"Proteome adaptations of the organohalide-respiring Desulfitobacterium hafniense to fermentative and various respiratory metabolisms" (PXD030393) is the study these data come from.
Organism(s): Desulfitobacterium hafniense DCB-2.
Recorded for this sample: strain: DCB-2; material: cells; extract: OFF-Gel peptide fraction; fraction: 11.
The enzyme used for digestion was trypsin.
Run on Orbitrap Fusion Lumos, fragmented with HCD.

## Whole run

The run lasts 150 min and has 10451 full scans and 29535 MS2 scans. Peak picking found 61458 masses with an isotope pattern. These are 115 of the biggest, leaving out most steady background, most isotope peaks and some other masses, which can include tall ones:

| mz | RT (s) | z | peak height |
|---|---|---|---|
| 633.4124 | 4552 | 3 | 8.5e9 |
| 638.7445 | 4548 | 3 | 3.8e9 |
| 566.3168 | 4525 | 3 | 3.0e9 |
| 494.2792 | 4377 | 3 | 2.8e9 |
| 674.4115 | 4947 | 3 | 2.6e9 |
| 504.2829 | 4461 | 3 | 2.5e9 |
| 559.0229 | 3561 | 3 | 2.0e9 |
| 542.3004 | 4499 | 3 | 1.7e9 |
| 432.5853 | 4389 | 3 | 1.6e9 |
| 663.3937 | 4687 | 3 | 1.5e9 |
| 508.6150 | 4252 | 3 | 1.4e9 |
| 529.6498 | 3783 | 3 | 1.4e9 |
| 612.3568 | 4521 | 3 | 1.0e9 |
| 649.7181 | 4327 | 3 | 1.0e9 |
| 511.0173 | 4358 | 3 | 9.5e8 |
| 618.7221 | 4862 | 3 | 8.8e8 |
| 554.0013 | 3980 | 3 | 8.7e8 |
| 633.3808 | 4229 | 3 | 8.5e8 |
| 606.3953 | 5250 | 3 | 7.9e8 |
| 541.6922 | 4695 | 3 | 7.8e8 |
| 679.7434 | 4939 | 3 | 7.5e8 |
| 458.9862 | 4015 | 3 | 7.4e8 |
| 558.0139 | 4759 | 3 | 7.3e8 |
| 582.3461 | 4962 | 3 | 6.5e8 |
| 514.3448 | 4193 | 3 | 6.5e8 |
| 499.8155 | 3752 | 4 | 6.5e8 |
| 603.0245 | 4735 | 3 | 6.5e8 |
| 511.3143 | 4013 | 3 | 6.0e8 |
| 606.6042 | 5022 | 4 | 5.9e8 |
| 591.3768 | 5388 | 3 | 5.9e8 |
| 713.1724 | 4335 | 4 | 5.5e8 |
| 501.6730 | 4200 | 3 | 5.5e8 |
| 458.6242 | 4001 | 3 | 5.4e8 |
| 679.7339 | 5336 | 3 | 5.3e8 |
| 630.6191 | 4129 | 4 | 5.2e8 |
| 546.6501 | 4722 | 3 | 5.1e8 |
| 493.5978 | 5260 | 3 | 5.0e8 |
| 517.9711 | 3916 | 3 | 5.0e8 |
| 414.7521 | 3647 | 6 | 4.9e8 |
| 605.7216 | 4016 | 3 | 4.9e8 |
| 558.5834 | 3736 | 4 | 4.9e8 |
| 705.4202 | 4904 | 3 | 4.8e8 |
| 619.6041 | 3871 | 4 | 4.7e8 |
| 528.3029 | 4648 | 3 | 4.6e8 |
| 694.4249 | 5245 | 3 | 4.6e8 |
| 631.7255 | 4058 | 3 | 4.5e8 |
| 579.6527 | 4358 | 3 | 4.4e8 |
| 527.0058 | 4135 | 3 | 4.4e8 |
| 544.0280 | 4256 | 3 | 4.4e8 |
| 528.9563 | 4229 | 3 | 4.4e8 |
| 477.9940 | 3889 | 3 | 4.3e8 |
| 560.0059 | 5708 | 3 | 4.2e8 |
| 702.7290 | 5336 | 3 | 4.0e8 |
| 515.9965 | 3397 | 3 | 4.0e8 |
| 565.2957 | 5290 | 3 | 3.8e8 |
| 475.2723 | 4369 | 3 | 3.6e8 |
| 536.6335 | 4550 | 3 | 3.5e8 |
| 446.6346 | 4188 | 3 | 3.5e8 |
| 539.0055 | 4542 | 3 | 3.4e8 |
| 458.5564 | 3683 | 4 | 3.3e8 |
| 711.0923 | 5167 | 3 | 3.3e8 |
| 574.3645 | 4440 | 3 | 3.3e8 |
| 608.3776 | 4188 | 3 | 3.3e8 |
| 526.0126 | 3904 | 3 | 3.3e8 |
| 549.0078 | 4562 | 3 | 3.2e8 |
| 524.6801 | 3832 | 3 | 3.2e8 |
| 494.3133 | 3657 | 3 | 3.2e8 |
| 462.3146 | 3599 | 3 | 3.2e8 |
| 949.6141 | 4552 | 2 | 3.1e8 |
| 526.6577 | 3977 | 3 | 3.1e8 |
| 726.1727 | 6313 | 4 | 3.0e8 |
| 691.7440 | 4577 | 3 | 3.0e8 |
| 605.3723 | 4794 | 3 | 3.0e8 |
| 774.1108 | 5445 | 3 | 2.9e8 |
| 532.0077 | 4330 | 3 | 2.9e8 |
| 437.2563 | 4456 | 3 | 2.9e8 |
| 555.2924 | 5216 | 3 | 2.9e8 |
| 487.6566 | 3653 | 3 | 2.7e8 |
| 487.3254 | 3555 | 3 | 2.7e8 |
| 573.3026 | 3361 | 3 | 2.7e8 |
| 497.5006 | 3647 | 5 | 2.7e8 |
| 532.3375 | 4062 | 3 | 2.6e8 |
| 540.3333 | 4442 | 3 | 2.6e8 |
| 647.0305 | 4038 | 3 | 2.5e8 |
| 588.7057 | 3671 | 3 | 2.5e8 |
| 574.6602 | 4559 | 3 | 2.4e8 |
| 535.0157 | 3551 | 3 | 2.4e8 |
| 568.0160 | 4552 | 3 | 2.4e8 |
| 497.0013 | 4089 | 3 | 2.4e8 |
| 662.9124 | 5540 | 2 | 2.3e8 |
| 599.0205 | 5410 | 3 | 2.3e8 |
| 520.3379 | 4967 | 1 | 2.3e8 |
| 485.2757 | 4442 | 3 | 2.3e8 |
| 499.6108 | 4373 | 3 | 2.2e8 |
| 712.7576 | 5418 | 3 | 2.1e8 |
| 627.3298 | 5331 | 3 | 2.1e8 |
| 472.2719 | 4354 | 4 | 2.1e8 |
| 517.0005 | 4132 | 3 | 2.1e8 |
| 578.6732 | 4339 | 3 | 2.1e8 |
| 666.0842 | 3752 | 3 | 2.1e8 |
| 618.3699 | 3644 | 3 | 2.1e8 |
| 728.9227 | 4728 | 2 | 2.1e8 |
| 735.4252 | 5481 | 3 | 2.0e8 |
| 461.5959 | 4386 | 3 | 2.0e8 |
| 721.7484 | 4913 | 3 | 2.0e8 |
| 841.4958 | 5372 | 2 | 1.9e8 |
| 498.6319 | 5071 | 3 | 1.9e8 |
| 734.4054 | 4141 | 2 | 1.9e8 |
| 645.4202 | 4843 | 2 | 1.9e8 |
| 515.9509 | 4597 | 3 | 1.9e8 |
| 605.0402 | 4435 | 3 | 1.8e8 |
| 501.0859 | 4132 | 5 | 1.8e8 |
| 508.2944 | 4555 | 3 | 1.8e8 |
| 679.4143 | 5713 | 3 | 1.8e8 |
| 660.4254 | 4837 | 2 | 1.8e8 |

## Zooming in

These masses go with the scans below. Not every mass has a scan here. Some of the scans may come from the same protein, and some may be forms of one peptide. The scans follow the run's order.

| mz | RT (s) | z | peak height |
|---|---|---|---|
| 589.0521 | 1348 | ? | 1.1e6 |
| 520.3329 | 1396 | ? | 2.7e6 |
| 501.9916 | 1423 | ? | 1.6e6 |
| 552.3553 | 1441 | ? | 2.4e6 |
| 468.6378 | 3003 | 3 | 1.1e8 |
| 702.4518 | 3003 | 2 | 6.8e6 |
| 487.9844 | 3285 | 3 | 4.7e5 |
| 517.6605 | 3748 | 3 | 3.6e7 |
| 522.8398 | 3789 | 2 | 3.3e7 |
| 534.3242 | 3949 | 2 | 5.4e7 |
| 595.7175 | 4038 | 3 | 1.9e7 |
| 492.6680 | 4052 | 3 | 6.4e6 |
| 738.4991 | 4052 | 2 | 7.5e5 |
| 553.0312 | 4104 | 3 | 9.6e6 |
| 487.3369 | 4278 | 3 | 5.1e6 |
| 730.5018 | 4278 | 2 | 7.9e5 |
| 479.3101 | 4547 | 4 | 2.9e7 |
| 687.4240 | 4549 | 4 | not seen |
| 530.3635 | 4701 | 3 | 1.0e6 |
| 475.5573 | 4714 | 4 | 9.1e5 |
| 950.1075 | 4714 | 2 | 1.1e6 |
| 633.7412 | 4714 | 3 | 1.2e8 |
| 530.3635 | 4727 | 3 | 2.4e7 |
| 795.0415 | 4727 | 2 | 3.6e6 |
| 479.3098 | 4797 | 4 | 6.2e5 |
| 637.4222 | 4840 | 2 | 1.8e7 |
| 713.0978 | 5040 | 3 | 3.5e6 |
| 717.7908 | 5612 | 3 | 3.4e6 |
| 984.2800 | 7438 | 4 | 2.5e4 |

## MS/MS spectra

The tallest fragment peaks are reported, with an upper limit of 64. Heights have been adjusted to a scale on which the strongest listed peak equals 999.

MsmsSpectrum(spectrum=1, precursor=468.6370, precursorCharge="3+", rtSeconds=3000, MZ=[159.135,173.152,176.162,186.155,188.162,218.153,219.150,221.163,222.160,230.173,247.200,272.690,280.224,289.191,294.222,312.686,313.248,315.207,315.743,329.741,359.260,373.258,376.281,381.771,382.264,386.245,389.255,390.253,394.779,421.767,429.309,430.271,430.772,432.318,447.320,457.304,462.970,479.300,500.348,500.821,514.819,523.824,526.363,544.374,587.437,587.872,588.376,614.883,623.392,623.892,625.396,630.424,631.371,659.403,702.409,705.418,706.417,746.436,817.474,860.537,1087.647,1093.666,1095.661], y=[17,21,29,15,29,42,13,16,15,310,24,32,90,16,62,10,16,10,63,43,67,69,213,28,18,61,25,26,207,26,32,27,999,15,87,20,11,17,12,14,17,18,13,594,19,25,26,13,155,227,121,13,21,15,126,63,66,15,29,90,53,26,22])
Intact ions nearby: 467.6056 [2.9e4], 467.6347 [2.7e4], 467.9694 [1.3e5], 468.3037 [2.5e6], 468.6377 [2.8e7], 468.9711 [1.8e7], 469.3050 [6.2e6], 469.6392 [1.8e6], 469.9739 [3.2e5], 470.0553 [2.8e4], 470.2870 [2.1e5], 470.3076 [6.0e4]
Peak identities: y1+ 376.281, y2+ 447.320, y3+ 544.374, y3++ 272.690, y4+ 659.403, y5+ 746.436, y6+ 817.474, b1+ 587.437, b1++ 294.222, b2++ 329.741, b3++ 373.258, b4+ 860.537, b4++ 430.772, b5++ 479.300, b6++ 514.819, y2-H2O+ 429.309, y3-H2O+ 526.363, b4-H2O++ 421.767, whole tag 230.173
Sequence: [TMT6plex]-K[TMT6plex]ASDPAK[TMT6plex] (confidence 99%)
Source protein: Putative cell wall binding repeat 2-containing protein (Dhaf_4483, B8FWI6)

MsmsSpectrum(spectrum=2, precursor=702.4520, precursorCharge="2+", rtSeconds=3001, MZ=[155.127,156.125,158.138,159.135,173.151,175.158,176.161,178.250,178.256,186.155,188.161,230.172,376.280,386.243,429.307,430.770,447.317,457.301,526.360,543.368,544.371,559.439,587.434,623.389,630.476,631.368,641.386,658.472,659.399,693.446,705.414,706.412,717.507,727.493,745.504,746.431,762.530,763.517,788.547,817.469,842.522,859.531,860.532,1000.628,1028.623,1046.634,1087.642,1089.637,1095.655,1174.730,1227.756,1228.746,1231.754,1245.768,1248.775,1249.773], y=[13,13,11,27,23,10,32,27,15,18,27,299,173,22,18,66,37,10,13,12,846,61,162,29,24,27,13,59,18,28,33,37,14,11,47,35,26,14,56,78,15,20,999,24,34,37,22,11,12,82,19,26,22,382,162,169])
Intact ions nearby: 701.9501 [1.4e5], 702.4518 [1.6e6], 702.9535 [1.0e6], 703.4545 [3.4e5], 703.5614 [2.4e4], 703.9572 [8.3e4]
Same neutral mass as scan 1, in a different charge state and at about the same time. The peaks in common include that scan's b4+, b4++, y1+, y2+, y3+, y4+, y5+ and y6+.
Peak identities: y1+ 376.280, y2+ 447.317, y3+ 544.371, y4+ 659.399, y5+ 746.431, y6+ 817.469, b1+ 587.434, b2+ 658.472, b3+ 745.504, b4+ 860.532, b4++ 430.770, b6+ 1028.623, y2-H2O+ 429.307, y3-H2O+ 526.360, y4-H2O+ 641.386, b3-H2O+ 727.493, b4-H2O+ 842.522, a1+ 559.439, a2+ 630.476, a3+ 717.507, a6+ 1000.628, precursor-H2O++ 693.446, whole tag 230.172
Sequence: [TMT6plex]-K[TMT6plex]ASDPAK[TMT6plex] (confidence 99%)
Source protein: Putative cell wall binding repeat 2-containing protein (Dhaf_4483, B8FWI6)

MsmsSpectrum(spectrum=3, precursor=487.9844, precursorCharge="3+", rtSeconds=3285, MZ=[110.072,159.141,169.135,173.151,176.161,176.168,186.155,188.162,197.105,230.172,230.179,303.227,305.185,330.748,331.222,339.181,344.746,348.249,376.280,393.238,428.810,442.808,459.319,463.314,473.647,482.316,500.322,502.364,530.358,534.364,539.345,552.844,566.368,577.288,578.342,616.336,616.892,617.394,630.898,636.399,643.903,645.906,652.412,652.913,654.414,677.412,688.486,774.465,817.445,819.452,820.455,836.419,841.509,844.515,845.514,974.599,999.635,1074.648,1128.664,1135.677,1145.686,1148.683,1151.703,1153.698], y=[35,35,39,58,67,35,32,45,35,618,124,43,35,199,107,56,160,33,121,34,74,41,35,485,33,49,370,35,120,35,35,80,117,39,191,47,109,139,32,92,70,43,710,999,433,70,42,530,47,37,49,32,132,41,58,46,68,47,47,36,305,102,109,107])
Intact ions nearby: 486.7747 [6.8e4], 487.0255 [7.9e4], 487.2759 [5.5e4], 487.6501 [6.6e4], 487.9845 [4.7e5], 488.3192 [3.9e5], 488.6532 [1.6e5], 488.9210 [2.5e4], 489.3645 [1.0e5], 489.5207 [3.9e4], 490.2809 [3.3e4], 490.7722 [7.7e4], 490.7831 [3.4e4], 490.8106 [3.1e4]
Peak identities: y1+ 376.280, y2+ 463.314, y3+ 578.342, y4+ 677.412, y5+ 774.465, y6++ 566.368, b1+ 331.222, b2+ 688.486, b2++ 344.746, b4++ 442.808, b5+ 999.635, b5++ 500.322, a1+ 303.227, whole tag 230.172
Sequence: [TMT6plex]-TK[TMT6plex]PVDSK[TMT6plex] (confidence 99%)
Source protein: Putative cell wall binding repeat 2-containing protein (Dhaf_4483, B8FWI6)

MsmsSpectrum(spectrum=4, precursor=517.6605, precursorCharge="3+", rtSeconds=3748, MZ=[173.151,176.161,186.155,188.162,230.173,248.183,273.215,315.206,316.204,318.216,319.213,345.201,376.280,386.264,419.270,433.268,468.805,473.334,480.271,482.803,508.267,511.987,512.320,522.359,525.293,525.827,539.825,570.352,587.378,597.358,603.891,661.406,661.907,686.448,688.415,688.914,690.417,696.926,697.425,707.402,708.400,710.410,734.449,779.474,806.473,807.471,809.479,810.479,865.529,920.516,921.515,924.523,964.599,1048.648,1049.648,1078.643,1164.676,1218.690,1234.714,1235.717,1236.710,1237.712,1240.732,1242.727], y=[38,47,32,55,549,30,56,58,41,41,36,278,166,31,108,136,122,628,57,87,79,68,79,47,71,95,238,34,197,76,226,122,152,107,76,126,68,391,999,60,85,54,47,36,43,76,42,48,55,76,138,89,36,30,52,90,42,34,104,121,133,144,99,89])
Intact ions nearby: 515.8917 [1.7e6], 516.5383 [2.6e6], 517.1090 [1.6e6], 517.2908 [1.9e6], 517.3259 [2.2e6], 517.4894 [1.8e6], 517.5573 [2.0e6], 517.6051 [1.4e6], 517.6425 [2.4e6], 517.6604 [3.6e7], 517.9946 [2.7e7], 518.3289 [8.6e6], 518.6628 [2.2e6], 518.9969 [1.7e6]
Peak identities: y1+ 376.280, y2+ 473.334, y3+ 587.378, y4+ 686.448, y5++ 522.359, y6++ 603.891, b1+ 345.201, b2+ 508.267, b3+ 865.529, b3++ 433.268, b4+ 964.599, b4++ 482.803, b5+ 1078.643, b5++ 539.825, y3-NH3+ 570.352, a2+ 480.271, precursor-NH3+++ 511.987, internal-YK[TMT6plex]VN 734.449, whole tag 230.173, precursor-NH3+++ isotope 512.320
Sequence: [TMT6plex]-DYK[TMT6plex]VNPK[TMT6plex] (confidence 99%)
Source protein: Putative cell wall binding repeat 2-containing protein (Dhaf_4483, B8FWI6)

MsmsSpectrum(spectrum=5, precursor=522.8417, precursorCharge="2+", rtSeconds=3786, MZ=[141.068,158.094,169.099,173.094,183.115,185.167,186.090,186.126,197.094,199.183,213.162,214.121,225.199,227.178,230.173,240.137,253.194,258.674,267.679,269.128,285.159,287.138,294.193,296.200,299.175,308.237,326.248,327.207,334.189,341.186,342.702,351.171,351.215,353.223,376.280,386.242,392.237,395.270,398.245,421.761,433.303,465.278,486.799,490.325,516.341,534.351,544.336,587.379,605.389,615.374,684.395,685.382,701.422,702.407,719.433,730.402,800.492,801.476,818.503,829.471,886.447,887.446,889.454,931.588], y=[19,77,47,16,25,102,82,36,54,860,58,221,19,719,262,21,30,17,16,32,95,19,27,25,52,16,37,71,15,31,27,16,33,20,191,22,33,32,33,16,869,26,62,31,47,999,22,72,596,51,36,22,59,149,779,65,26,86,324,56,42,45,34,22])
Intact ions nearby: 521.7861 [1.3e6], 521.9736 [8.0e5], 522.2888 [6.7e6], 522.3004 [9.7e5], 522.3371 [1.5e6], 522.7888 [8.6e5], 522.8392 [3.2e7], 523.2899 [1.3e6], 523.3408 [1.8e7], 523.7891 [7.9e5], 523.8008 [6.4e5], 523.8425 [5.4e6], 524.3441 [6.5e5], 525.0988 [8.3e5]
Peak identities: y1+ 376.280, y2+ 433.303, y3+ 534.351, y4+ 605.389, y5+ 719.433, y6+ 818.503, y7+ 931.588, b2+ 227.178, b3+ 326.248, y3-H2O+ 516.341, y4-H2O+ 587.379, y4-H2O++ 294.193, y5-H2O+ 701.422, y5-NH3+ 702.407, y5-H2O++ 351.215, y6-H2O+ 800.492, y6-NH3+ 801.476, b3-H2O+ 308.237, a2+ 199.183, internal-NA-CO 158.094, internal-AT 173.094, internal-LV-CO 185.167, internal-NA 186.090, internal-VN-CO 186.126, internal-LV 213.162, internal-VN 214.121, internal-NAT-H2O 269.128, internal-VNA 285.159, internal-NAT 287.138, internal-LVN 327.207, internal-LVNA 398.245, whole tag 230.173
Sequence: ILVNATGK[TMT6plex] (confidence 99%)
Source protein: Putative cell wall binding repeat 2-containing protein (Dhaf_4483, B8FWI6)

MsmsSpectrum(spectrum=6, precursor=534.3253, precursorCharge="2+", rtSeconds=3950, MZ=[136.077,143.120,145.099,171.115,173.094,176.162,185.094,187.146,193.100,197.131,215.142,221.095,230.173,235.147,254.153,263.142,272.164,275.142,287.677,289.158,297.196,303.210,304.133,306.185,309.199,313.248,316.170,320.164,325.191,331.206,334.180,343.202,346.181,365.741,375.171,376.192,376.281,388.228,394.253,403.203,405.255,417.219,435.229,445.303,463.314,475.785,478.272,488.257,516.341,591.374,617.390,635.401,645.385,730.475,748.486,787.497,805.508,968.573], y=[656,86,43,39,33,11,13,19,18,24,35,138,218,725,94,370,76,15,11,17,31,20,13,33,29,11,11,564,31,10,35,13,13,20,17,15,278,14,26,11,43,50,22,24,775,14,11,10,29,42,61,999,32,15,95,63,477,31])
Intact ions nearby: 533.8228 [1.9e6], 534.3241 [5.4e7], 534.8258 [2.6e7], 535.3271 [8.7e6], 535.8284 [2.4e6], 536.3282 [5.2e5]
Peak identities: y1+ 376.281, y2+ 463.314, y4+ 635.401, y5+ 748.486, y6+ 805.508, y7+ 968.573, b2+ 263.142, b3+ 320.164, y2-H2O+ 445.303, y3-H2O+ 516.341, y4-H2O+ 617.390, y4-H2O++ 309.199, y5-H2O+ 730.475, y5-H2O++ 365.741, y6-H2O+ 787.497, y6-H2O++ 394.253, y7-H2O++ 475.785, a2+ 235.147, internal-GL-CO 143.120, internal-TA-CO 145.099, internal-GL 171.115, internal-TA 173.094, internal-LT-CO 187.146, internal-YG-CO 193.100, internal-LT-H2O 197.131, internal-LT 215.142, internal-YG 221.095, internal-GLT-H2O 254.153, internal-GLT 272.164, internal-YGL 334.180, internal-GLTA 343.202, internal-YGLT 435.229, Y immonium 136.077, whole tag 230.173
Sequence: VYGLTASK[TMT6plex] (confidence 99%)
Source protein: Putative cell wall binding repeat 2-containing protein (Dhaf_4483, B8FWI6)

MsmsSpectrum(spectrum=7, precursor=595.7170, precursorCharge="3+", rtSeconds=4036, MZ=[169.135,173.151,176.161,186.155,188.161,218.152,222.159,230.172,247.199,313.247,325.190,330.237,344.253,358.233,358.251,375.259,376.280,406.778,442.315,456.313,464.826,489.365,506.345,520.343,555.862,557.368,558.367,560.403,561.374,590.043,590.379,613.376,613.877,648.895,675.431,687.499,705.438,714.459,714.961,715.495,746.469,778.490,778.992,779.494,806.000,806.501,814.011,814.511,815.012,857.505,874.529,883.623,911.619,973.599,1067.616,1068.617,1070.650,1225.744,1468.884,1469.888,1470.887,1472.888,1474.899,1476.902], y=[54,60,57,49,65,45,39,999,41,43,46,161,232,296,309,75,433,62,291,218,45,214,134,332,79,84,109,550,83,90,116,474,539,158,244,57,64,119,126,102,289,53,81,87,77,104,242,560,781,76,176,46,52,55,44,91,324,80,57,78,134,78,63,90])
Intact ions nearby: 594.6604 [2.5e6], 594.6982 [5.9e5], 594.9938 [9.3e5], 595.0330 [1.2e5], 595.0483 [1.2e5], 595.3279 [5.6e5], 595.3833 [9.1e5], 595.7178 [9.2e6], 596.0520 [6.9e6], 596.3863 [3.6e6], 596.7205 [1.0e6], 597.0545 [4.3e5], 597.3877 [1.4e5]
Peak identities: y1+ 376.280, y2+ 489.365, y3+ 560.403, y4+ 675.431, y5+ 746.469, y6+ 874.529, y7+ 973.599, y8+ 1070.650, y9++ 714.459, b1+ 358.233, b2+ 715.495, b2++ 358.251, b3++ 406.778, b4+ 911.619, b4++ 456.313, b5++ 520.343, b6++ 555.862, b7+ 1225.744, b7++ 613.376, b8++ 648.895, b9++ 705.438, y6-NH3+ 857.505, a1+ 330.237, a2+ 687.499, a4+ 883.623, precursor-NH3+++ 590.043, internal-PVQ 325.190, whole tag 230.172, precursor-NH3+++ isotope 590.379, b7++ isotope 613.877, y9++ isotope 714.961
Sequence: [TMT6plex]-QK[TMT6plex]PVQADALK[TMT6plex] (confidence 99%)
Source protein: Putative cell wall binding repeat 2-containing protein (Dhaf_4483, B8FWI6)

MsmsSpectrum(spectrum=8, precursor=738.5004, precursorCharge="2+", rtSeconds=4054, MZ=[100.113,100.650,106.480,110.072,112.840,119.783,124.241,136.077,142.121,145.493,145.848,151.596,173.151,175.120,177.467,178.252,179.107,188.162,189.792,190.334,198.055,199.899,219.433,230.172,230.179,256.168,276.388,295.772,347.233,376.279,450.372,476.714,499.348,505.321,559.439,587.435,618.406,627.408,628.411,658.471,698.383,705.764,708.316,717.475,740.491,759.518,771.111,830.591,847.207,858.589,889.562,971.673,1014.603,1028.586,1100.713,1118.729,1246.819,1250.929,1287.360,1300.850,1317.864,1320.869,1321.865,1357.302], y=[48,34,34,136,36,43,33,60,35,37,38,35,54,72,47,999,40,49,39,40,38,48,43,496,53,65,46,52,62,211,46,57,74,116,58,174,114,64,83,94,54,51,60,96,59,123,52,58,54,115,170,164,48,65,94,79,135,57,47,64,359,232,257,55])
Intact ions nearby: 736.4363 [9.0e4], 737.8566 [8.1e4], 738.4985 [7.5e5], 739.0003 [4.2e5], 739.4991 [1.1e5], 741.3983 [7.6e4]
Peak identities: y1+ 376.279, y2+ 505.321, y3+ 618.406, y4+ 717.475, y6+ 889.562, b1+ 587.435, b2+ 658.471, b3+ 759.518, b4+ 858.589, b5+ 971.673, b6+ 1100.713, a1+ 559.439, a4+ 830.591, whole tag 230.172
Sequence: [TMT6plex]-K[TMT6plex]ATVLEK[TMT6plex] (confidence 99%)
Source protein: Putative cell wall binding repeat 2-containing protein (Dhaf_4483, B8FWI6)

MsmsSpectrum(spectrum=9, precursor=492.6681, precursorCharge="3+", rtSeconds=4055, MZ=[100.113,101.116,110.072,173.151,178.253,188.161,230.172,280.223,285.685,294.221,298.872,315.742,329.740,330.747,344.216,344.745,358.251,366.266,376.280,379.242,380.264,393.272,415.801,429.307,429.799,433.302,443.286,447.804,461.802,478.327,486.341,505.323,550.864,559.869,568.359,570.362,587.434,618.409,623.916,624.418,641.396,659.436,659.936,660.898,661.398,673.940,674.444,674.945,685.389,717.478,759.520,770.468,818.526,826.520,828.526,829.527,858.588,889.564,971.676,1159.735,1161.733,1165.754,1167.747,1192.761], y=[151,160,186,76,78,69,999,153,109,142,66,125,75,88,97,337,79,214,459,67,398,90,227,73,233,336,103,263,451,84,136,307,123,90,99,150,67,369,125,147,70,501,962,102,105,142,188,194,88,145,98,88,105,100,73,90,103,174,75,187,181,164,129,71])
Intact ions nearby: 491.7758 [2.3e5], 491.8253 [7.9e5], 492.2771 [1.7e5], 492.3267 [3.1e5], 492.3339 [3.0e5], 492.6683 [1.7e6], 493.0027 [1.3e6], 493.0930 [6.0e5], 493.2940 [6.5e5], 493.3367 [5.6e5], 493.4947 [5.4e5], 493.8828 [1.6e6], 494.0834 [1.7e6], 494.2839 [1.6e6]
Same neutral mass as scan 8, in a different charge state and at about the same time. Shared peaks include that scan's b3+, b4+, b5+, y1+, y2+, y3+, y4+ and y6+.
Peak identities: y1+ 376.280, y2+ 505.323, y3+ 618.409, y4+ 717.478, y5+ 818.526, y6+ 889.564, b1+ 587.434, b1++ 294.221, b2++ 329.740, b3+ 759.520, b3++ 380.264, b4+ 858.588, b4++ 429.799, b5+ 971.676, b5++ 486.341, b6++ 550.864, whole tag 230.172
Sequence: [TMT6plex]-K[TMT6plex]ATVLEK[TMT6plex] (confidence 99%)
Source protein: Putative cell wall binding repeat 2-containing protein (Dhaf_4483, B8FWI6)

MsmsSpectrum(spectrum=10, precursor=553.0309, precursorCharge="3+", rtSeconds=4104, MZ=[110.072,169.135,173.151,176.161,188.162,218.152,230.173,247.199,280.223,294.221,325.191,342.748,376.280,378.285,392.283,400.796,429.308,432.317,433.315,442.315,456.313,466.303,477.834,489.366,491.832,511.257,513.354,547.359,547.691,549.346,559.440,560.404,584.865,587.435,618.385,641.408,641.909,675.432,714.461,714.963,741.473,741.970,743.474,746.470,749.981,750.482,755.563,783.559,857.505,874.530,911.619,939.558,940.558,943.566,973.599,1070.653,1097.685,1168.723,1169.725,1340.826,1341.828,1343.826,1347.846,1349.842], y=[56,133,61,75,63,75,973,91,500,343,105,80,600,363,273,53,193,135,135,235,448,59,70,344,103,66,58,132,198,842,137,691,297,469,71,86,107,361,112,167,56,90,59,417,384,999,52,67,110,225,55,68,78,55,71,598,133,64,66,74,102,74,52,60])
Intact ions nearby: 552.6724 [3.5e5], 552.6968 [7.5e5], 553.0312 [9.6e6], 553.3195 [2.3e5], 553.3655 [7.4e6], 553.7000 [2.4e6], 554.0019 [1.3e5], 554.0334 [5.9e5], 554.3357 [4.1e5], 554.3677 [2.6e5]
Relative to scan 7, this peptide measures about 128.06 Da lighter. Recurring here: that scan's y1+, y2+, y3+, y4+, y5+, y6+, y7+ and y8+. Shifted by that mass, divided by the ion's charge: scan 7's b2+ to 587.435 (b1+ here), b2++ to 294.221 (b1++ here), b3++ to 342.748 (b2++ here), b4+ to 783.559 (b3+ here), b4++ to 392.283 (b3++ here).
Peak identities: y1+ 376.280, y2+ 489.366, y3+ 560.404, y4+ 675.432, y5+ 746.470, y6+ 874.530, y7+ 973.599, y8+ 1070.653, b1+ 587.435, b1++ 294.221, b2++ 342.748, b3+ 783.559, b3++ 392.283, b4+ 911.619, b4++ 456.313, b5++ 491.832, b6+ 1097.685, b6++ 549.346, b7+ 1168.723, b7++ 584.865, b8++ 641.408, y6-NH3+ 857.505, a1+ 559.440, a3+ 755.563, precursor-NH3+++ 547.359, internal-PVQ 325.191, internal-PVQAD 511.257, whole tag 230.173, precursor-NH3+++ isotope 547.691, b8++ isotope 641.909, b7+ isotope 1169.725
Sequence: [TMT6plex]-K[TMT6plex]PVQADALK[TMT6plex] (confidence 99%)
Source protein: Putative cell wall binding repeat 2-containing protein (Dhaf_4483, B8FWI6)

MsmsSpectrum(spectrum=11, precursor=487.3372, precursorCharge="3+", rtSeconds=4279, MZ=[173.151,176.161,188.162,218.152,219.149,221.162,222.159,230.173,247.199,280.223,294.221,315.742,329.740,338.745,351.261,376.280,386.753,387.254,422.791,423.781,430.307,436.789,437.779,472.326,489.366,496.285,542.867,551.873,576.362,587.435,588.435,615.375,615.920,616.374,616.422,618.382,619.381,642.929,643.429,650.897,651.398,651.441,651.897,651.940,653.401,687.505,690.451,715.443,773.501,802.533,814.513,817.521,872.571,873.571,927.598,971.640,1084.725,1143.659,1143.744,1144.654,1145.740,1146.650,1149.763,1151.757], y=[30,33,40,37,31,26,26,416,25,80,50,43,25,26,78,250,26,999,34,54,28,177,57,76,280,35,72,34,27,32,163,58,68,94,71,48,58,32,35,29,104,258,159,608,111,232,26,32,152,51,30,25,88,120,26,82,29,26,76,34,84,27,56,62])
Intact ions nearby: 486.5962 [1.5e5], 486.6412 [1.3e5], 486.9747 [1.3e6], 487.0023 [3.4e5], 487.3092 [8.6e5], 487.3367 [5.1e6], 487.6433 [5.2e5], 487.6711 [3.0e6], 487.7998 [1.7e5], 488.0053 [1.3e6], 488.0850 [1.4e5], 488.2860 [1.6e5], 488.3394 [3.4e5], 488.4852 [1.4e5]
Peak identities: y1+ 376.280, y2+ 489.366, y3+ 588.435, y4+ 687.505, y5+ 802.533, y6+ 873.571, b1+ 587.435, b1++ 294.221, b2++ 329.740, b3+ 773.501, b3++ 387.254, b4+ 872.571, b4++ 436.789, b5+ 971.640, b6+ 1084.725, b6++ 542.867, whole tag 230.173
Sequence: [TMT6plex]-K[TMT6plex]ADVVLK[TMT6plex] (confidence 99%)
Source protein: Putative cell wall binding repeat 2-containing protein (Dhaf_4483, B8FWI6)

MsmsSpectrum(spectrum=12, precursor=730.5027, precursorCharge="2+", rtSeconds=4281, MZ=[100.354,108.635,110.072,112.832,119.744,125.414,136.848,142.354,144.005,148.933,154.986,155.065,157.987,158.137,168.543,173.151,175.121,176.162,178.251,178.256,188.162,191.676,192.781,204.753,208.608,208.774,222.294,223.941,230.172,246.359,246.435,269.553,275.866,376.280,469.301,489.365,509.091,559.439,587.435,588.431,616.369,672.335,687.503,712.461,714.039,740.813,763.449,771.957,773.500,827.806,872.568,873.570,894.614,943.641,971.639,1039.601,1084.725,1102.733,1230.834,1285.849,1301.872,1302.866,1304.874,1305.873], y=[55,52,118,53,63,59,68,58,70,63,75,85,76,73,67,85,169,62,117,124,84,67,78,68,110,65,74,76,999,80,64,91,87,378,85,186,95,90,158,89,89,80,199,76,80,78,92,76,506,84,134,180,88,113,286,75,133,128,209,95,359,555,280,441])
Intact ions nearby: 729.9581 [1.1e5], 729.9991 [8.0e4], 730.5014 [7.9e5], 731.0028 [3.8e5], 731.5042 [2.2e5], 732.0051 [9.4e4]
Same neutral mass as scan 11, at another charge and at about the same time. The peaks in common include scan 11's b4+, b5+, b6+, y1+, y2+, y3+, y4+ and y6+.
Peak identities: y1+ 376.280, y2+ 489.365, y3+ 588.431, y4+ 687.503, y6+ 873.570, b1+ 587.435, b3+ 773.500, b4+ 872.568, b5+ 971.639, b6+ 1084.725, a1+ 559.439, a5+ 943.641, whole tag 230.172
Sequence: [TMT6plex]-K[TMT6plex]ADVVLK[TMT6plex] (confidence 95%)
Source protein: Putative cell wall binding repeat 2-containing protein (Dhaf_4483, B8FWI6)

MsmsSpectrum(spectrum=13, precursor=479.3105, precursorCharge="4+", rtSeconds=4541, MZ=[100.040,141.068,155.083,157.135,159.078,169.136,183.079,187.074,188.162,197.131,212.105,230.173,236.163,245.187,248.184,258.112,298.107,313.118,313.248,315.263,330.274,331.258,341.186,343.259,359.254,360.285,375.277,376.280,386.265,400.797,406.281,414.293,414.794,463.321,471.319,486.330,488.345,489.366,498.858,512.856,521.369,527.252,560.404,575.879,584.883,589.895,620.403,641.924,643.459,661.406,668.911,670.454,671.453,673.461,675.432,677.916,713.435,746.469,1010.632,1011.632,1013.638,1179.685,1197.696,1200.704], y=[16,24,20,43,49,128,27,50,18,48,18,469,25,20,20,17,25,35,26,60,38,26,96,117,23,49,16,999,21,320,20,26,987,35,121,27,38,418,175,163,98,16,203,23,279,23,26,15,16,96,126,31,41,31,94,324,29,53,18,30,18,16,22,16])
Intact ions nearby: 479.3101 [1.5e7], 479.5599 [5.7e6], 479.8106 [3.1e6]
Peak identities: none
Sequence: unassigned

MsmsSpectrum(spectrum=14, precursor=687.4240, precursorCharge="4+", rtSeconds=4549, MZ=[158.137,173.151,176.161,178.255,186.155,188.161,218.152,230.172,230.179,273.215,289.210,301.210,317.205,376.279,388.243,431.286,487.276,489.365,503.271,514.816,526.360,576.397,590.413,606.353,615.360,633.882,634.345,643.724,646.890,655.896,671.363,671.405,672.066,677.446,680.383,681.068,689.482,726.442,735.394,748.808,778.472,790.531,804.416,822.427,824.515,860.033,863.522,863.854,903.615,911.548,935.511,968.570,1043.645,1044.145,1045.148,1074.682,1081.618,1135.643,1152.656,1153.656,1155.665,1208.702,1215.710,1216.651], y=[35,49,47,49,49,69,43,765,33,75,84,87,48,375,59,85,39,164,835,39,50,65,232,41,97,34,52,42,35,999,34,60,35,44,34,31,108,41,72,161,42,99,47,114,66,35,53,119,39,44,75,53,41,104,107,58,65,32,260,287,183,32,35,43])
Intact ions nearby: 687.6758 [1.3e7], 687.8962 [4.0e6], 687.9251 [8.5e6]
Peak identities: y1+ 376.279, y2+ 489.365, y3+ 590.413, y4+ 689.482, y5+ 790.531, y6+ 903.615, y8+ 1074.682, y11++ 824.515, y12++ 860.033, y15+++ 748.808, b1+ 301.210, b2+ 388.243, b3+ 503.271, b5+ 671.363, b6++ 514.816, b12+++ 615.360, a1+ 273.215, internal-PAK[TMT6plex] 526.360, internal-PAK[TMT6plex]AE 726.442, whole tag 230.172
Sequence: [TMT6plex]-ASDPAK[TMT6plex]AESK[TMT6plex]GNLTVTIK[TMT6plex] (confidence 99%)
Source protein: Putative cell wall binding repeat 2-containing protein (Dhaf_4483, B8FWI6)

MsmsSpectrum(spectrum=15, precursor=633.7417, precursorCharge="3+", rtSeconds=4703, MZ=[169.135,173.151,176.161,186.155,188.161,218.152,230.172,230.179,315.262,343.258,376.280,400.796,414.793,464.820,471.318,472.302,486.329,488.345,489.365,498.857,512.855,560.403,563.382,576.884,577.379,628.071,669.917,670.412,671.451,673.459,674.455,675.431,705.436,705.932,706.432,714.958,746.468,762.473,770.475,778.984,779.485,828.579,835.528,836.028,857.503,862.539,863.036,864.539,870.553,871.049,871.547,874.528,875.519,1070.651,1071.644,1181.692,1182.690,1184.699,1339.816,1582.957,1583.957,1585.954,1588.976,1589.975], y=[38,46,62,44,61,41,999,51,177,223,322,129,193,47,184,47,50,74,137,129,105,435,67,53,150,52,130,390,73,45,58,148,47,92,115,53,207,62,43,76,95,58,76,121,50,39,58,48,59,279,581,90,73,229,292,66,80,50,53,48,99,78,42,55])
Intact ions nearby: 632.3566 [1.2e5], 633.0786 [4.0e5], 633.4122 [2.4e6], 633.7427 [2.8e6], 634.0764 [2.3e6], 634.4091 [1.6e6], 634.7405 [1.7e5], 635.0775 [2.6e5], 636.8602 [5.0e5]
Against scan 7, this peptide measures about 114.07 Da heavier. The peaks in common include that scan's y1+, y2+, y3+, y4+ and y5+. Moved by the same mass, divided by the ion's charge: scan 7's b5++ to 577.379 (b6++ here), b7+ to 1339.816 (b8+ here), b7++ to 670.412 (b8++ here), b8++ to 705.932 (b9++ here), b9++ to 762.473 (b10++ here).
Peak identities: y1+ 376.280, y2+ 489.365, y3+ 560.403, y4+ 675.431, y5+ 746.468, y6+ 875.519, y8+ 1071.644, y9++ 714.958, y10++ 778.984, b1+ 343.258, b2+ 471.318, b3+ 828.579, b3++ 414.793, b5++ 512.855, b6++ 577.379, b8+ 1339.816, b8++ 670.412, b9++ 705.932, b10++ 762.473, y6-H2O+ 857.503, y10-NH3++ 770.475, a1+ 315.262, precursor-NH3+++ 628.071, internal-QK[TMT6plex] 486.329, whole tag 230.172, b9++ isotope 706.432, y10++ isotope 779.485
Sequence: [TMT6plex]-IQK[TMT6plex]PVQ[Deamidated]ADALK[TMT6plex] (confidence 98%)
Source protein: Putative cell wall binding repeat 2-containing protein (Dhaf_4483, B8FWI6)

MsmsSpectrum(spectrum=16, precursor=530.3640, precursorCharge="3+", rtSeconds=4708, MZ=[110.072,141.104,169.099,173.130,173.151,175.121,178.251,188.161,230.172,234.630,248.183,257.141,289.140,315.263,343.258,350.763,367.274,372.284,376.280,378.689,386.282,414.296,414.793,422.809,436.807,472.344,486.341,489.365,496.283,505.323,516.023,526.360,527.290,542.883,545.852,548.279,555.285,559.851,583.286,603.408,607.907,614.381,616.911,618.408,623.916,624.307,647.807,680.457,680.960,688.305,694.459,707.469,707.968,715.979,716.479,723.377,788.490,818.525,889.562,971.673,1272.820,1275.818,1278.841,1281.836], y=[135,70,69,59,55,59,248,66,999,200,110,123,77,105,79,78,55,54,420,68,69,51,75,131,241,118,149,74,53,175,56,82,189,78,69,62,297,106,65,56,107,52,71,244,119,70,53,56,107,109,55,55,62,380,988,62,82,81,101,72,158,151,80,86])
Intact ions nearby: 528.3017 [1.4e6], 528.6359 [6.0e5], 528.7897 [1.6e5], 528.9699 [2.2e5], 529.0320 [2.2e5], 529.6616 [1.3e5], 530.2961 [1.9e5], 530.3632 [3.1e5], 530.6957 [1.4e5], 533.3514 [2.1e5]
Against scan 8, this peptide measures about 113.08 Da heavier. Recurring here: that scan's y1+, y2+, y3+ and y6+. Moved by the same mass: scan 8's b4+ to 971.673 (b5+ here).
Peak identities: y1+ 376.280, y2+ 505.323, y3+ 618.408, y5+ 818.525, y6+ 889.562, y7++ 623.916, b1+ 343.258, b2++ 350.763, b3++ 386.282, b4++ 436.807, b5+ 971.673, b5++ 486.341, b6++ 542.883, a1+ 315.263, whole tag 230.172
Sequence: [TMT6plex]-IK[TMT6plex]ATVLEK[TMT6plex] (confidence 99%)
Source protein: Putative cell wall binding repeat 2-containing protein (Dhaf_4483, B8FWI6)

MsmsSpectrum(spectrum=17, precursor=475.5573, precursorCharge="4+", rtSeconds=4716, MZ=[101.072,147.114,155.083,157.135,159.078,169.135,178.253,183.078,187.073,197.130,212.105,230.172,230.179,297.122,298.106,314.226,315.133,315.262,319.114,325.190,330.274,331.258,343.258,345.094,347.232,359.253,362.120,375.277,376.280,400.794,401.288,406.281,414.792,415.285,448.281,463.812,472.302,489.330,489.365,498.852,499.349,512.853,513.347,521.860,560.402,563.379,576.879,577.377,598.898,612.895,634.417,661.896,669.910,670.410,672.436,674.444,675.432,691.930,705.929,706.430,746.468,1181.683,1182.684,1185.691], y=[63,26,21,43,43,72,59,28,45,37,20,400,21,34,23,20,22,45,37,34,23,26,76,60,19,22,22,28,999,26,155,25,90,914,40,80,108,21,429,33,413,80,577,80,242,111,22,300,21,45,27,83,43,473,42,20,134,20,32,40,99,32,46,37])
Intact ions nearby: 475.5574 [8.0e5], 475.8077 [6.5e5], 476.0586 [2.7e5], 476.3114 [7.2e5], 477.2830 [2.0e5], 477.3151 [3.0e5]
The same neutral mass as scan 15, at another charge and at about the same time. A modification may sit on another residue here, which would move the fragments between the two sites. Shared peaks include scan 15's b6++, b8++, b9++, y1+, y2+, y3+, y4+ and y5+.
Peak identities: y1+ 376.280, y2+ 489.365, y3+ 560.402, y4+ 675.432, y5+ 746.468, b1+ 343.258, b2+ 472.302, b3++ 415.285, b4++ 463.812, b5++ 513.347, b6++ 577.377, b7++ 612.895, b8++ 670.410, b9++ 705.929, y1-NH3+ 359.253, b3-H2O++ 406.281, b8-NH3++ 661.896, a1+ 315.262, internal-AD-CO 159.078, internal-PV-CO 169.135, internal-AD 187.073, internal-PV 197.130, internal-QAD 315.133, internal-PVQ 325.190, Q immonium 101.072, whole tag 230.172, b9++ isotope 706.430
Sequence: [TMT6plex]-IQ[Deamidated]K[TMT6plex]PVQADALK[TMT6plex] (confidence 99%)
Source protein: Putative cell wall binding repeat 2-containing protein (Dhaf_4483, B8FWI6)

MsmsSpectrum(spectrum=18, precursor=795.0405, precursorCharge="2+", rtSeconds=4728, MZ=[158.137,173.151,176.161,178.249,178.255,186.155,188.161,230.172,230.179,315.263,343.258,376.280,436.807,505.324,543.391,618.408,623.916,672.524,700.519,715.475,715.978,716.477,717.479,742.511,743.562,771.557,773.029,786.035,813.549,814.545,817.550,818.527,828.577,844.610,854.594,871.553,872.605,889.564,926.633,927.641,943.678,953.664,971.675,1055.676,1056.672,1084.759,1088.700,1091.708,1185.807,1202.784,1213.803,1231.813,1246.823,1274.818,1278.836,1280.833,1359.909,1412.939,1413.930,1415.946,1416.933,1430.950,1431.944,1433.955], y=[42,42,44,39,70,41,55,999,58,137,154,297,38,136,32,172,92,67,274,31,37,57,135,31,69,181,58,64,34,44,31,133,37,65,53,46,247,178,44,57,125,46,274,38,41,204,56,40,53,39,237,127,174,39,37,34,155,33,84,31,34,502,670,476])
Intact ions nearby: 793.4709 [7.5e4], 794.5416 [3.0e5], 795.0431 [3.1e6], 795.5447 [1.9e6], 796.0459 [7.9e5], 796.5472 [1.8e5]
The same neutral mass as scan 16, in a different charge state and at about the same time. Recurring here: scan 16's b4++, b5+, y1+, y2+, y3+, y5+, y6+ and y7++.
Peak identities: y1+ 376.280, y2+ 505.324, y3+ 618.408, y4+ 717.479, y5+ 818.527, y6+ 889.564, y7+ 1246.823, y7++ 623.916, b1+ 343.258, b2+ 700.519, b3+ 771.557, b4+ 872.605, b4++ 436.807, b5+ 971.675, b6+ 1084.759, b7+ 1213.803, y6-H2O+ 871.553, b4-H2O+ 854.594, b5-H2O+ 953.664, a1+ 315.263, a2+ 672.524, a3+ 743.562, a4+ 844.610, a5+ 943.678, a7+ 1185.807, precursor-H2O++ 786.035, whole tag 230.172
Sequence: [TMT6plex]-IK[TMT6plex]ATVLEK[TMT6plex] (confidence 99%)
Source protein: Putative cell wall binding repeat 2-containing protein (Dhaf_4483, B8FWI6)

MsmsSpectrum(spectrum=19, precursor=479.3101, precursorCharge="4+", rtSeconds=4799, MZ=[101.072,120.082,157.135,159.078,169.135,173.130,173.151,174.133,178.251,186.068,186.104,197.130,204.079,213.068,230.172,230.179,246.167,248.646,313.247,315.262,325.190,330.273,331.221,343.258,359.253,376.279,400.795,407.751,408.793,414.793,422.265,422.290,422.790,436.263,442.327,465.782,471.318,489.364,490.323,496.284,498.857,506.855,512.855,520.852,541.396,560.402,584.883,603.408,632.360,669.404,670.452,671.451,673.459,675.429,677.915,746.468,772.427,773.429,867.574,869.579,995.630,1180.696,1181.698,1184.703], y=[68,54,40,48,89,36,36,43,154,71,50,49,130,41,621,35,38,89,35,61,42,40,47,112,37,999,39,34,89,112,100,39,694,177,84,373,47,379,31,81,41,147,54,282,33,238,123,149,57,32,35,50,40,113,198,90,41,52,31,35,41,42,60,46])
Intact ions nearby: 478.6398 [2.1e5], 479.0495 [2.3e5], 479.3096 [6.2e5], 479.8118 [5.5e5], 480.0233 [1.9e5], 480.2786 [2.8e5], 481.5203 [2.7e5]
Compared with scan 15, the neutral mass is about 15.01 Da heavier. Recurring here: that scan's b1+, b2+, b3++, y1+, y2+, y3+, y4+ and y5+. Shifted by that mass, divided by the ion's charge: scan 15's b6++ to 584.883, b8++ to 677.915.
Peak identities: y1+ 376.279, y2+ 489.364, y3+ 560.402, y4+ 675.429, y5+ 746.468, b1+ 343.258, b2+ 471.318, b3++ 414.793, b5++ 520.852, b6++ 584.883, b8++ 677.915, y1-NH3+ 359.253, b8-NH3++ 669.404, a1+ 315.262, Q immonium 101.072, whole tag 230.172
Sequence: [TMT6plex]-IQK[TMT6plex]P[Oxidation]VQADALK[TMT6plex] (confidence 70%) or other (confidence 30%)
Source protein: Putative cell wall binding repeat 2-containing protein (Dhaf_4483, B8FWI6), if the peptide is right

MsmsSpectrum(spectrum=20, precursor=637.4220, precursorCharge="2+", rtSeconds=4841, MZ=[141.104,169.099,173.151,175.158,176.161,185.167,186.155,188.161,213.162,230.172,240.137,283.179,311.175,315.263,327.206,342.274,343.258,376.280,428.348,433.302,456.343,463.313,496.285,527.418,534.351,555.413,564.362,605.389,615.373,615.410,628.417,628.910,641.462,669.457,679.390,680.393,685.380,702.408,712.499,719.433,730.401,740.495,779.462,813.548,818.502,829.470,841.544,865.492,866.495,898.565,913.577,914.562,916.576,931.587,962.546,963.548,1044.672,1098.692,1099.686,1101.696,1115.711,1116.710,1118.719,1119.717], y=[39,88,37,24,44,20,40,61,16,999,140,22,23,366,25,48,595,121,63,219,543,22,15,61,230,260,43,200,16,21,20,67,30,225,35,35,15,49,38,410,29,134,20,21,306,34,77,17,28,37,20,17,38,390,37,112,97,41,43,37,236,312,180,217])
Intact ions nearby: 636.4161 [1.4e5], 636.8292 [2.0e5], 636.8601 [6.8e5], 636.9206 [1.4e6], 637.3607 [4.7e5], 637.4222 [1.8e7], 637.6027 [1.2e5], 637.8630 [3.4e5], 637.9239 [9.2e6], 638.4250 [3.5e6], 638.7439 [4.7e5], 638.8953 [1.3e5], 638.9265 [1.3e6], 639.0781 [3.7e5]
Against scan 5, this peptide measures about 229.16 Da heavier. Recurring here: that scan's y1+, y2+, y3+, y4+, y5+, y6+ and y7+. Moved by the same mass: scan 5's b2+ to 456.343, b3+ to 555.413.
Peak identities: y1+ 376.280, y2+ 433.302, y3+ 534.351, y4+ 605.389, y5+ 719.433, y6+ 818.502, y7+ 931.587, b1+ 343.258, b2+ 456.343, b3+ 555.413, b4+ 669.457, b5+ 740.495, b6+ 841.544, b7+ 898.565, y5-NH3+ 702.408, y7-H2O+ 913.577, y7-NH3+ 914.562, a1+ 315.263, a2+ 428.348, a3+ 527.418, a4+ 641.462, a5+ 712.499, a6+ 813.548, precursor-H2O++ 628.417, precursor-NH3++ 628.910, internal-LV-CO 185.167, internal-LV 213.162, internal-LVN 327.206, whole tag 230.172
Sequence: [TMT6plex]-ILVNATGK[TMT6plex] (confidence 99%)
Source protein: Putative cell wall binding repeat 2-containing protein (Dhaf_4483, B8FWI6)

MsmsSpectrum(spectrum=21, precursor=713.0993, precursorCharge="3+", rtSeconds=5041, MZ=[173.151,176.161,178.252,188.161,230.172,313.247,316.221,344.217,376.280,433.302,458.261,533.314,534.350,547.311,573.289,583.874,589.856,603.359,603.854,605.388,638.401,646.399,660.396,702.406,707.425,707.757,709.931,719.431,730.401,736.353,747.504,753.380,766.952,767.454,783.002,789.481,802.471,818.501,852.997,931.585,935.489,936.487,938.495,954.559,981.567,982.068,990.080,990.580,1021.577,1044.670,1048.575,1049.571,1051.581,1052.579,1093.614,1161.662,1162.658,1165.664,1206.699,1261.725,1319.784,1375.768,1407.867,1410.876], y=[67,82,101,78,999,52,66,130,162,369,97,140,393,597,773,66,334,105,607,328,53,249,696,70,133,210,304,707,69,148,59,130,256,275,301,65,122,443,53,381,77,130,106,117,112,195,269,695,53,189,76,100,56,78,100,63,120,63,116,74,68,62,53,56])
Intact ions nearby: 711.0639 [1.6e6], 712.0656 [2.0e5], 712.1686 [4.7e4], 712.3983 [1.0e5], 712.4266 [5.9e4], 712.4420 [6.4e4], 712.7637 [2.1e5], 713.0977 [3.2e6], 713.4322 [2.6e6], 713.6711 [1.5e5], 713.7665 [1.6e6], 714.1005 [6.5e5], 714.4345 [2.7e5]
Compared with scan 20, the neutral mass is about 863.45 Da heavier. The peaks in common include scan 20's y1+, y2+, y3+, y4+, y5+, y6+ and y7+. Shifted by that mass: that scan's b1+ to 1206.699 (b6+ here), b2+ to 1319.784 (b7+ here).
Peak identities: y1+ 376.280, y2+ 433.302, y3+ 534.350, y4+ 605.388, y5+ 719.431, y6+ 818.501, y7+ 931.585, y8+ 1044.670, y10++ 783.002, b1+ 344.217, b2+ 458.261, b3+ 573.289, b4+ 736.353, b5+ 1093.614, b5++ 547.311, b6+ 1206.699, b6++ 603.854, b7+ 1319.784, b7++ 660.396, b8++ 709.931, b9++ 766.952, b10++ 802.471, b11++ 852.997, y5-NH3+ 702.406, a1+ 316.221, precursor-NH3+++ 707.425, internal-YK[TMT6plex]IL 747.504, whole tag 230.172, precursor-NH3+++ isotope 707.757, b9++ isotope 767.454
Sequence: [TMT6plex]-NNDYK[TMT6plex]ILVNATGK[TMT6plex] (confidence 99%)
Source protein: Putative cell wall binding repeat 2-containing protein (Dhaf_4483, B8FWI6)

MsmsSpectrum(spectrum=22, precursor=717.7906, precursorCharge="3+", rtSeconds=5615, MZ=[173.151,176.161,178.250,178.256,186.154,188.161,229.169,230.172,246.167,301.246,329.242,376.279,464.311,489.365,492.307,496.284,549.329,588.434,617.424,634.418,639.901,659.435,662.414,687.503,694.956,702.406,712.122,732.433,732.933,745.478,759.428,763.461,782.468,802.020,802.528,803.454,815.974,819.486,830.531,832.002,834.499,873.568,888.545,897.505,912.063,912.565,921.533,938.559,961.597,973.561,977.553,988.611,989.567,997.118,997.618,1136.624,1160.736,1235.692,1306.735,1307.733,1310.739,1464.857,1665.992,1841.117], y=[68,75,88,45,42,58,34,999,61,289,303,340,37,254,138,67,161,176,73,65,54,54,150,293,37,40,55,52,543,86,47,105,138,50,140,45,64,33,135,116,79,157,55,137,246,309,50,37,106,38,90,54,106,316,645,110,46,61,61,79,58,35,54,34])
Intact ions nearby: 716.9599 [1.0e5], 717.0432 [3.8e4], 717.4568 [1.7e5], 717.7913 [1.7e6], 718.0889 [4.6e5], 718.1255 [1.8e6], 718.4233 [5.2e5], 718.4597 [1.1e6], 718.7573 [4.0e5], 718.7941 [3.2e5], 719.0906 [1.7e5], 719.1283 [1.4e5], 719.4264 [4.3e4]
Relative to scan 12, this peptide measures about 691.36 Da heavier. The peaks in common include that scan's y1+, y2+, y3+, y4+ and y6+. Moved by the same mass: scan 12's b3+ to 1464.857 (b10+ here).
Peak identities: y1+ 376.279, y2+ 489.365, y3+ 588.434, y4+ 687.503, y5+ 802.528, y6+ 873.568, y8++ 659.435, y9++ 694.956, y10++ 745.478, y11++ 802.020, y12++ 830.531, y13++ 912.063, b1+ 329.242, b2+ 492.307, b3+ 549.329, b4+ 662.414, b5+ 763.461, b6+ 834.499, b7+ 921.533, b8++ 639.901, b10+ 1464.857, b10++ 732.933, b11++ 782.468, b12++ 832.002, b13++ 888.545, a1+ 301.246, a2+ 464.311, a4+ 634.418, whole tag 230.172, y13++ isotope 912.565
Sequence: [TMT6plex]-VYGLTASK[TMT6plex]ADVVLK[TMT6plex] (confidence 99%)
Source protein: Putative cell wall binding repeat 2-containing protein (Dhaf_4483, B8FWI6)

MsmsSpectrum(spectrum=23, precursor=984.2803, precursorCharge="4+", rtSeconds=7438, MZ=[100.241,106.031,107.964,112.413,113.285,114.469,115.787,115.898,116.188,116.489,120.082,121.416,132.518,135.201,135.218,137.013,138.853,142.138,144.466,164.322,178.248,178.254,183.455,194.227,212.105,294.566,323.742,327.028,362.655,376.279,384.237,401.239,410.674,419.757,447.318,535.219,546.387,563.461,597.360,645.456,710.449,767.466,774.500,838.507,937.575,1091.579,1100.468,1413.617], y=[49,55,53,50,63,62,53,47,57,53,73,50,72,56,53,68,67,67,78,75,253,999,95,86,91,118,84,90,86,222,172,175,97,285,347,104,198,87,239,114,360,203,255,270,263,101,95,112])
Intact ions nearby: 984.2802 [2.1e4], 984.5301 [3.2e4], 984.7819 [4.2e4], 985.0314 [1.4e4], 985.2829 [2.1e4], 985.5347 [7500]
Peak identities: y1+ 376.279, y2+ 447.318, y3+ 546.387, y4+ 645.456, y5+ 774.500, b2+ 401.239, b4+ 597.360, b5+ 710.449, b6+ 767.466, b7+ 838.507, b8+ 937.575, F immonium 120.082
Sequence: [TMT6plex]-GNPVIGAVSTSADFLVIAGDDPNGNAYDSIEVVAK[TMT6plex] (confidence 90%)
Source protein: Putative cell wall binding repeat 2-containing protein (Dhaf_4483, B8FWI6)

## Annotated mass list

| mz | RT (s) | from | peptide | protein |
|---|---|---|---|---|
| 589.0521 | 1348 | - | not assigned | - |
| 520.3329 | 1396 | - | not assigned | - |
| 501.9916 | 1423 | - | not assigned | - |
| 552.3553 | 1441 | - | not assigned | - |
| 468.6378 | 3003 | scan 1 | [TMT6plex]-K[TMT6plex]ASDPAK[TMT6plex] | Putative cell wall binding repeat 2-containing protein (B8FWI6) |
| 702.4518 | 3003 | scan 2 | [TMT6plex]-K[TMT6plex]ASDPAK[TMT6plex] | Putative cell wall binding repeat 2-containing protein (B8FWI6) |
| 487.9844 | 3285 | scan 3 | [TMT6plex]-TK[TMT6plex]PVDSK[TMT6plex] | Putative cell wall binding repeat 2-containing protein (B8FWI6) |
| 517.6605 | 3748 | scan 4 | [TMT6plex]-DYK[TMT6plex]VNPK[TMT6plex] | Putative cell wall binding repeat 2-containing protein (B8FWI6) |
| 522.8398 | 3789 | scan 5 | ILVNATGK[TMT6plex] | Putative cell wall binding repeat 2-containing protein (B8FWI6) |
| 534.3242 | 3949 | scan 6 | VYGLTASK[TMT6plex] | Putative cell wall binding repeat 2-containing protein (B8FWI6) |
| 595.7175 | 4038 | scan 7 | [TMT6plex]-QK[TMT6plex]PVQADALK[TMT6plex] | Putative cell wall binding repeat 2-containing protein (B8FWI6) |
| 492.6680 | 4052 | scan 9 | [TMT6plex]-K[TMT6plex]ATVLEK[TMT6plex] | Putative cell wall binding repeat 2-containing protein (B8FWI6) |
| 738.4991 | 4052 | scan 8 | [TMT6plex]-K[TMT6plex]ATVLEK[TMT6plex] | Putative cell wall binding repeat 2-containing protein (B8FWI6) |
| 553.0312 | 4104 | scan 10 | [TMT6plex]-K[TMT6plex]PVQADALK[TMT6plex] | Putative cell wall binding repeat 2-containing protein (B8FWI6) |
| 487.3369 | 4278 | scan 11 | [TMT6plex]-K[TMT6plex]ADVVLK[TMT6plex] | Putative cell wall binding repeat 2-containing protein (B8FWI6) |
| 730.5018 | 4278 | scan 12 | [TMT6plex]-K[TMT6plex]ADVVLK[TMT6plex] | Putative cell wall binding repeat 2-containing protein (B8FWI6) |
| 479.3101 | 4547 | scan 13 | not assigned | - |
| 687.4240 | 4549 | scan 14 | [TMT6plex]-ASDPAK[TMT6plex]AESK[TMT6plex]GNLTVTIK[TMT6plex] | Putative cell wall binding repeat 2-containing protein (B8FWI6) |
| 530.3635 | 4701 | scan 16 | [TMT6plex]-IK[TMT6plex]ATVLEK[TMT6plex] | Putative cell wall binding repeat 2-containing protein (B8FWI6) |
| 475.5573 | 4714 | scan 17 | [TMT6plex]-IQ[Deamidated]K[TMT6plex]PVQADALK[TMT6plex] | Putative cell wall binding repeat 2-containing protein (B8FWI6) |
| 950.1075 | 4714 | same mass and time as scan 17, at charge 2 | [TMT6plex]-IQ[Deamidated]K[TMT6plex]PVQADALK[TMT6plex] | Putative cell wall binding repeat 2-containing protein (B8FWI6) |
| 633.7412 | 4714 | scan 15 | [TMT6plex]-IQK[TMT6plex]PVQ[Deamidated]ADALK[TMT6plex] | Putative cell wall binding repeat 2-containing protein (B8FWI6) |
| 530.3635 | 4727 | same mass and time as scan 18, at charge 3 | [TMT6plex]-IK[TMT6plex]ATVLEK[TMT6plex] | Putative cell wall binding repeat 2-containing protein (B8FWI6) |
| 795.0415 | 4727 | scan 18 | [TMT6plex]-IK[TMT6plex]ATVLEK[TMT6plex] | Putative cell wall binding repeat 2-containing protein (B8FWI6) |
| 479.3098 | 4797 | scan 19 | [TMT6plex]-IQK[TMT6plex]P[Oxidation]VQADALK[TMT6plex] (uncertain) | Putative cell wall binding repeat 2-containing protein (B8FWI6), if the peptide is right |
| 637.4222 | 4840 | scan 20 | [TMT6plex]-ILVNATGK[TMT6plex] | Putative cell wall binding repeat 2-containing protein (B8FWI6) |
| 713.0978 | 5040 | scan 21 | [TMT6plex]-NNDYK[TMT6plex]ILVNATGK[TMT6plex] | Putative cell wall binding repeat 2-containing protein (B8FWI6) |
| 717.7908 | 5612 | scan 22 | [TMT6plex]-VYGLTASK[TMT6plex]ADVVLK[TMT6plex] | Putative cell wall binding repeat 2-containing protein (B8FWI6) |
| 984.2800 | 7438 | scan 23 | [TMT6plex]-GNPVIGAVSTSADFLVIAGDDPNGNAYDSIEVVAK[TMT6plex] | Putative cell wall binding repeat 2-containing protein (B8FWI6) |

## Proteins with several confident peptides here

- Scans 1, 2, 3, 4, 5, 6, 7, 8, 9, 10, 11, 12, 14, 15, 16, 17, 18, 20, 21, 22 and 23: 15 peptides of Putative cell wall binding repeat 2-containing protein (Dhaf_4483, B8FWI6). These scans cover residues 722-732, 789-809, 866-872 and 915-989 of its 1135 residues. Scan 19 may belong here too.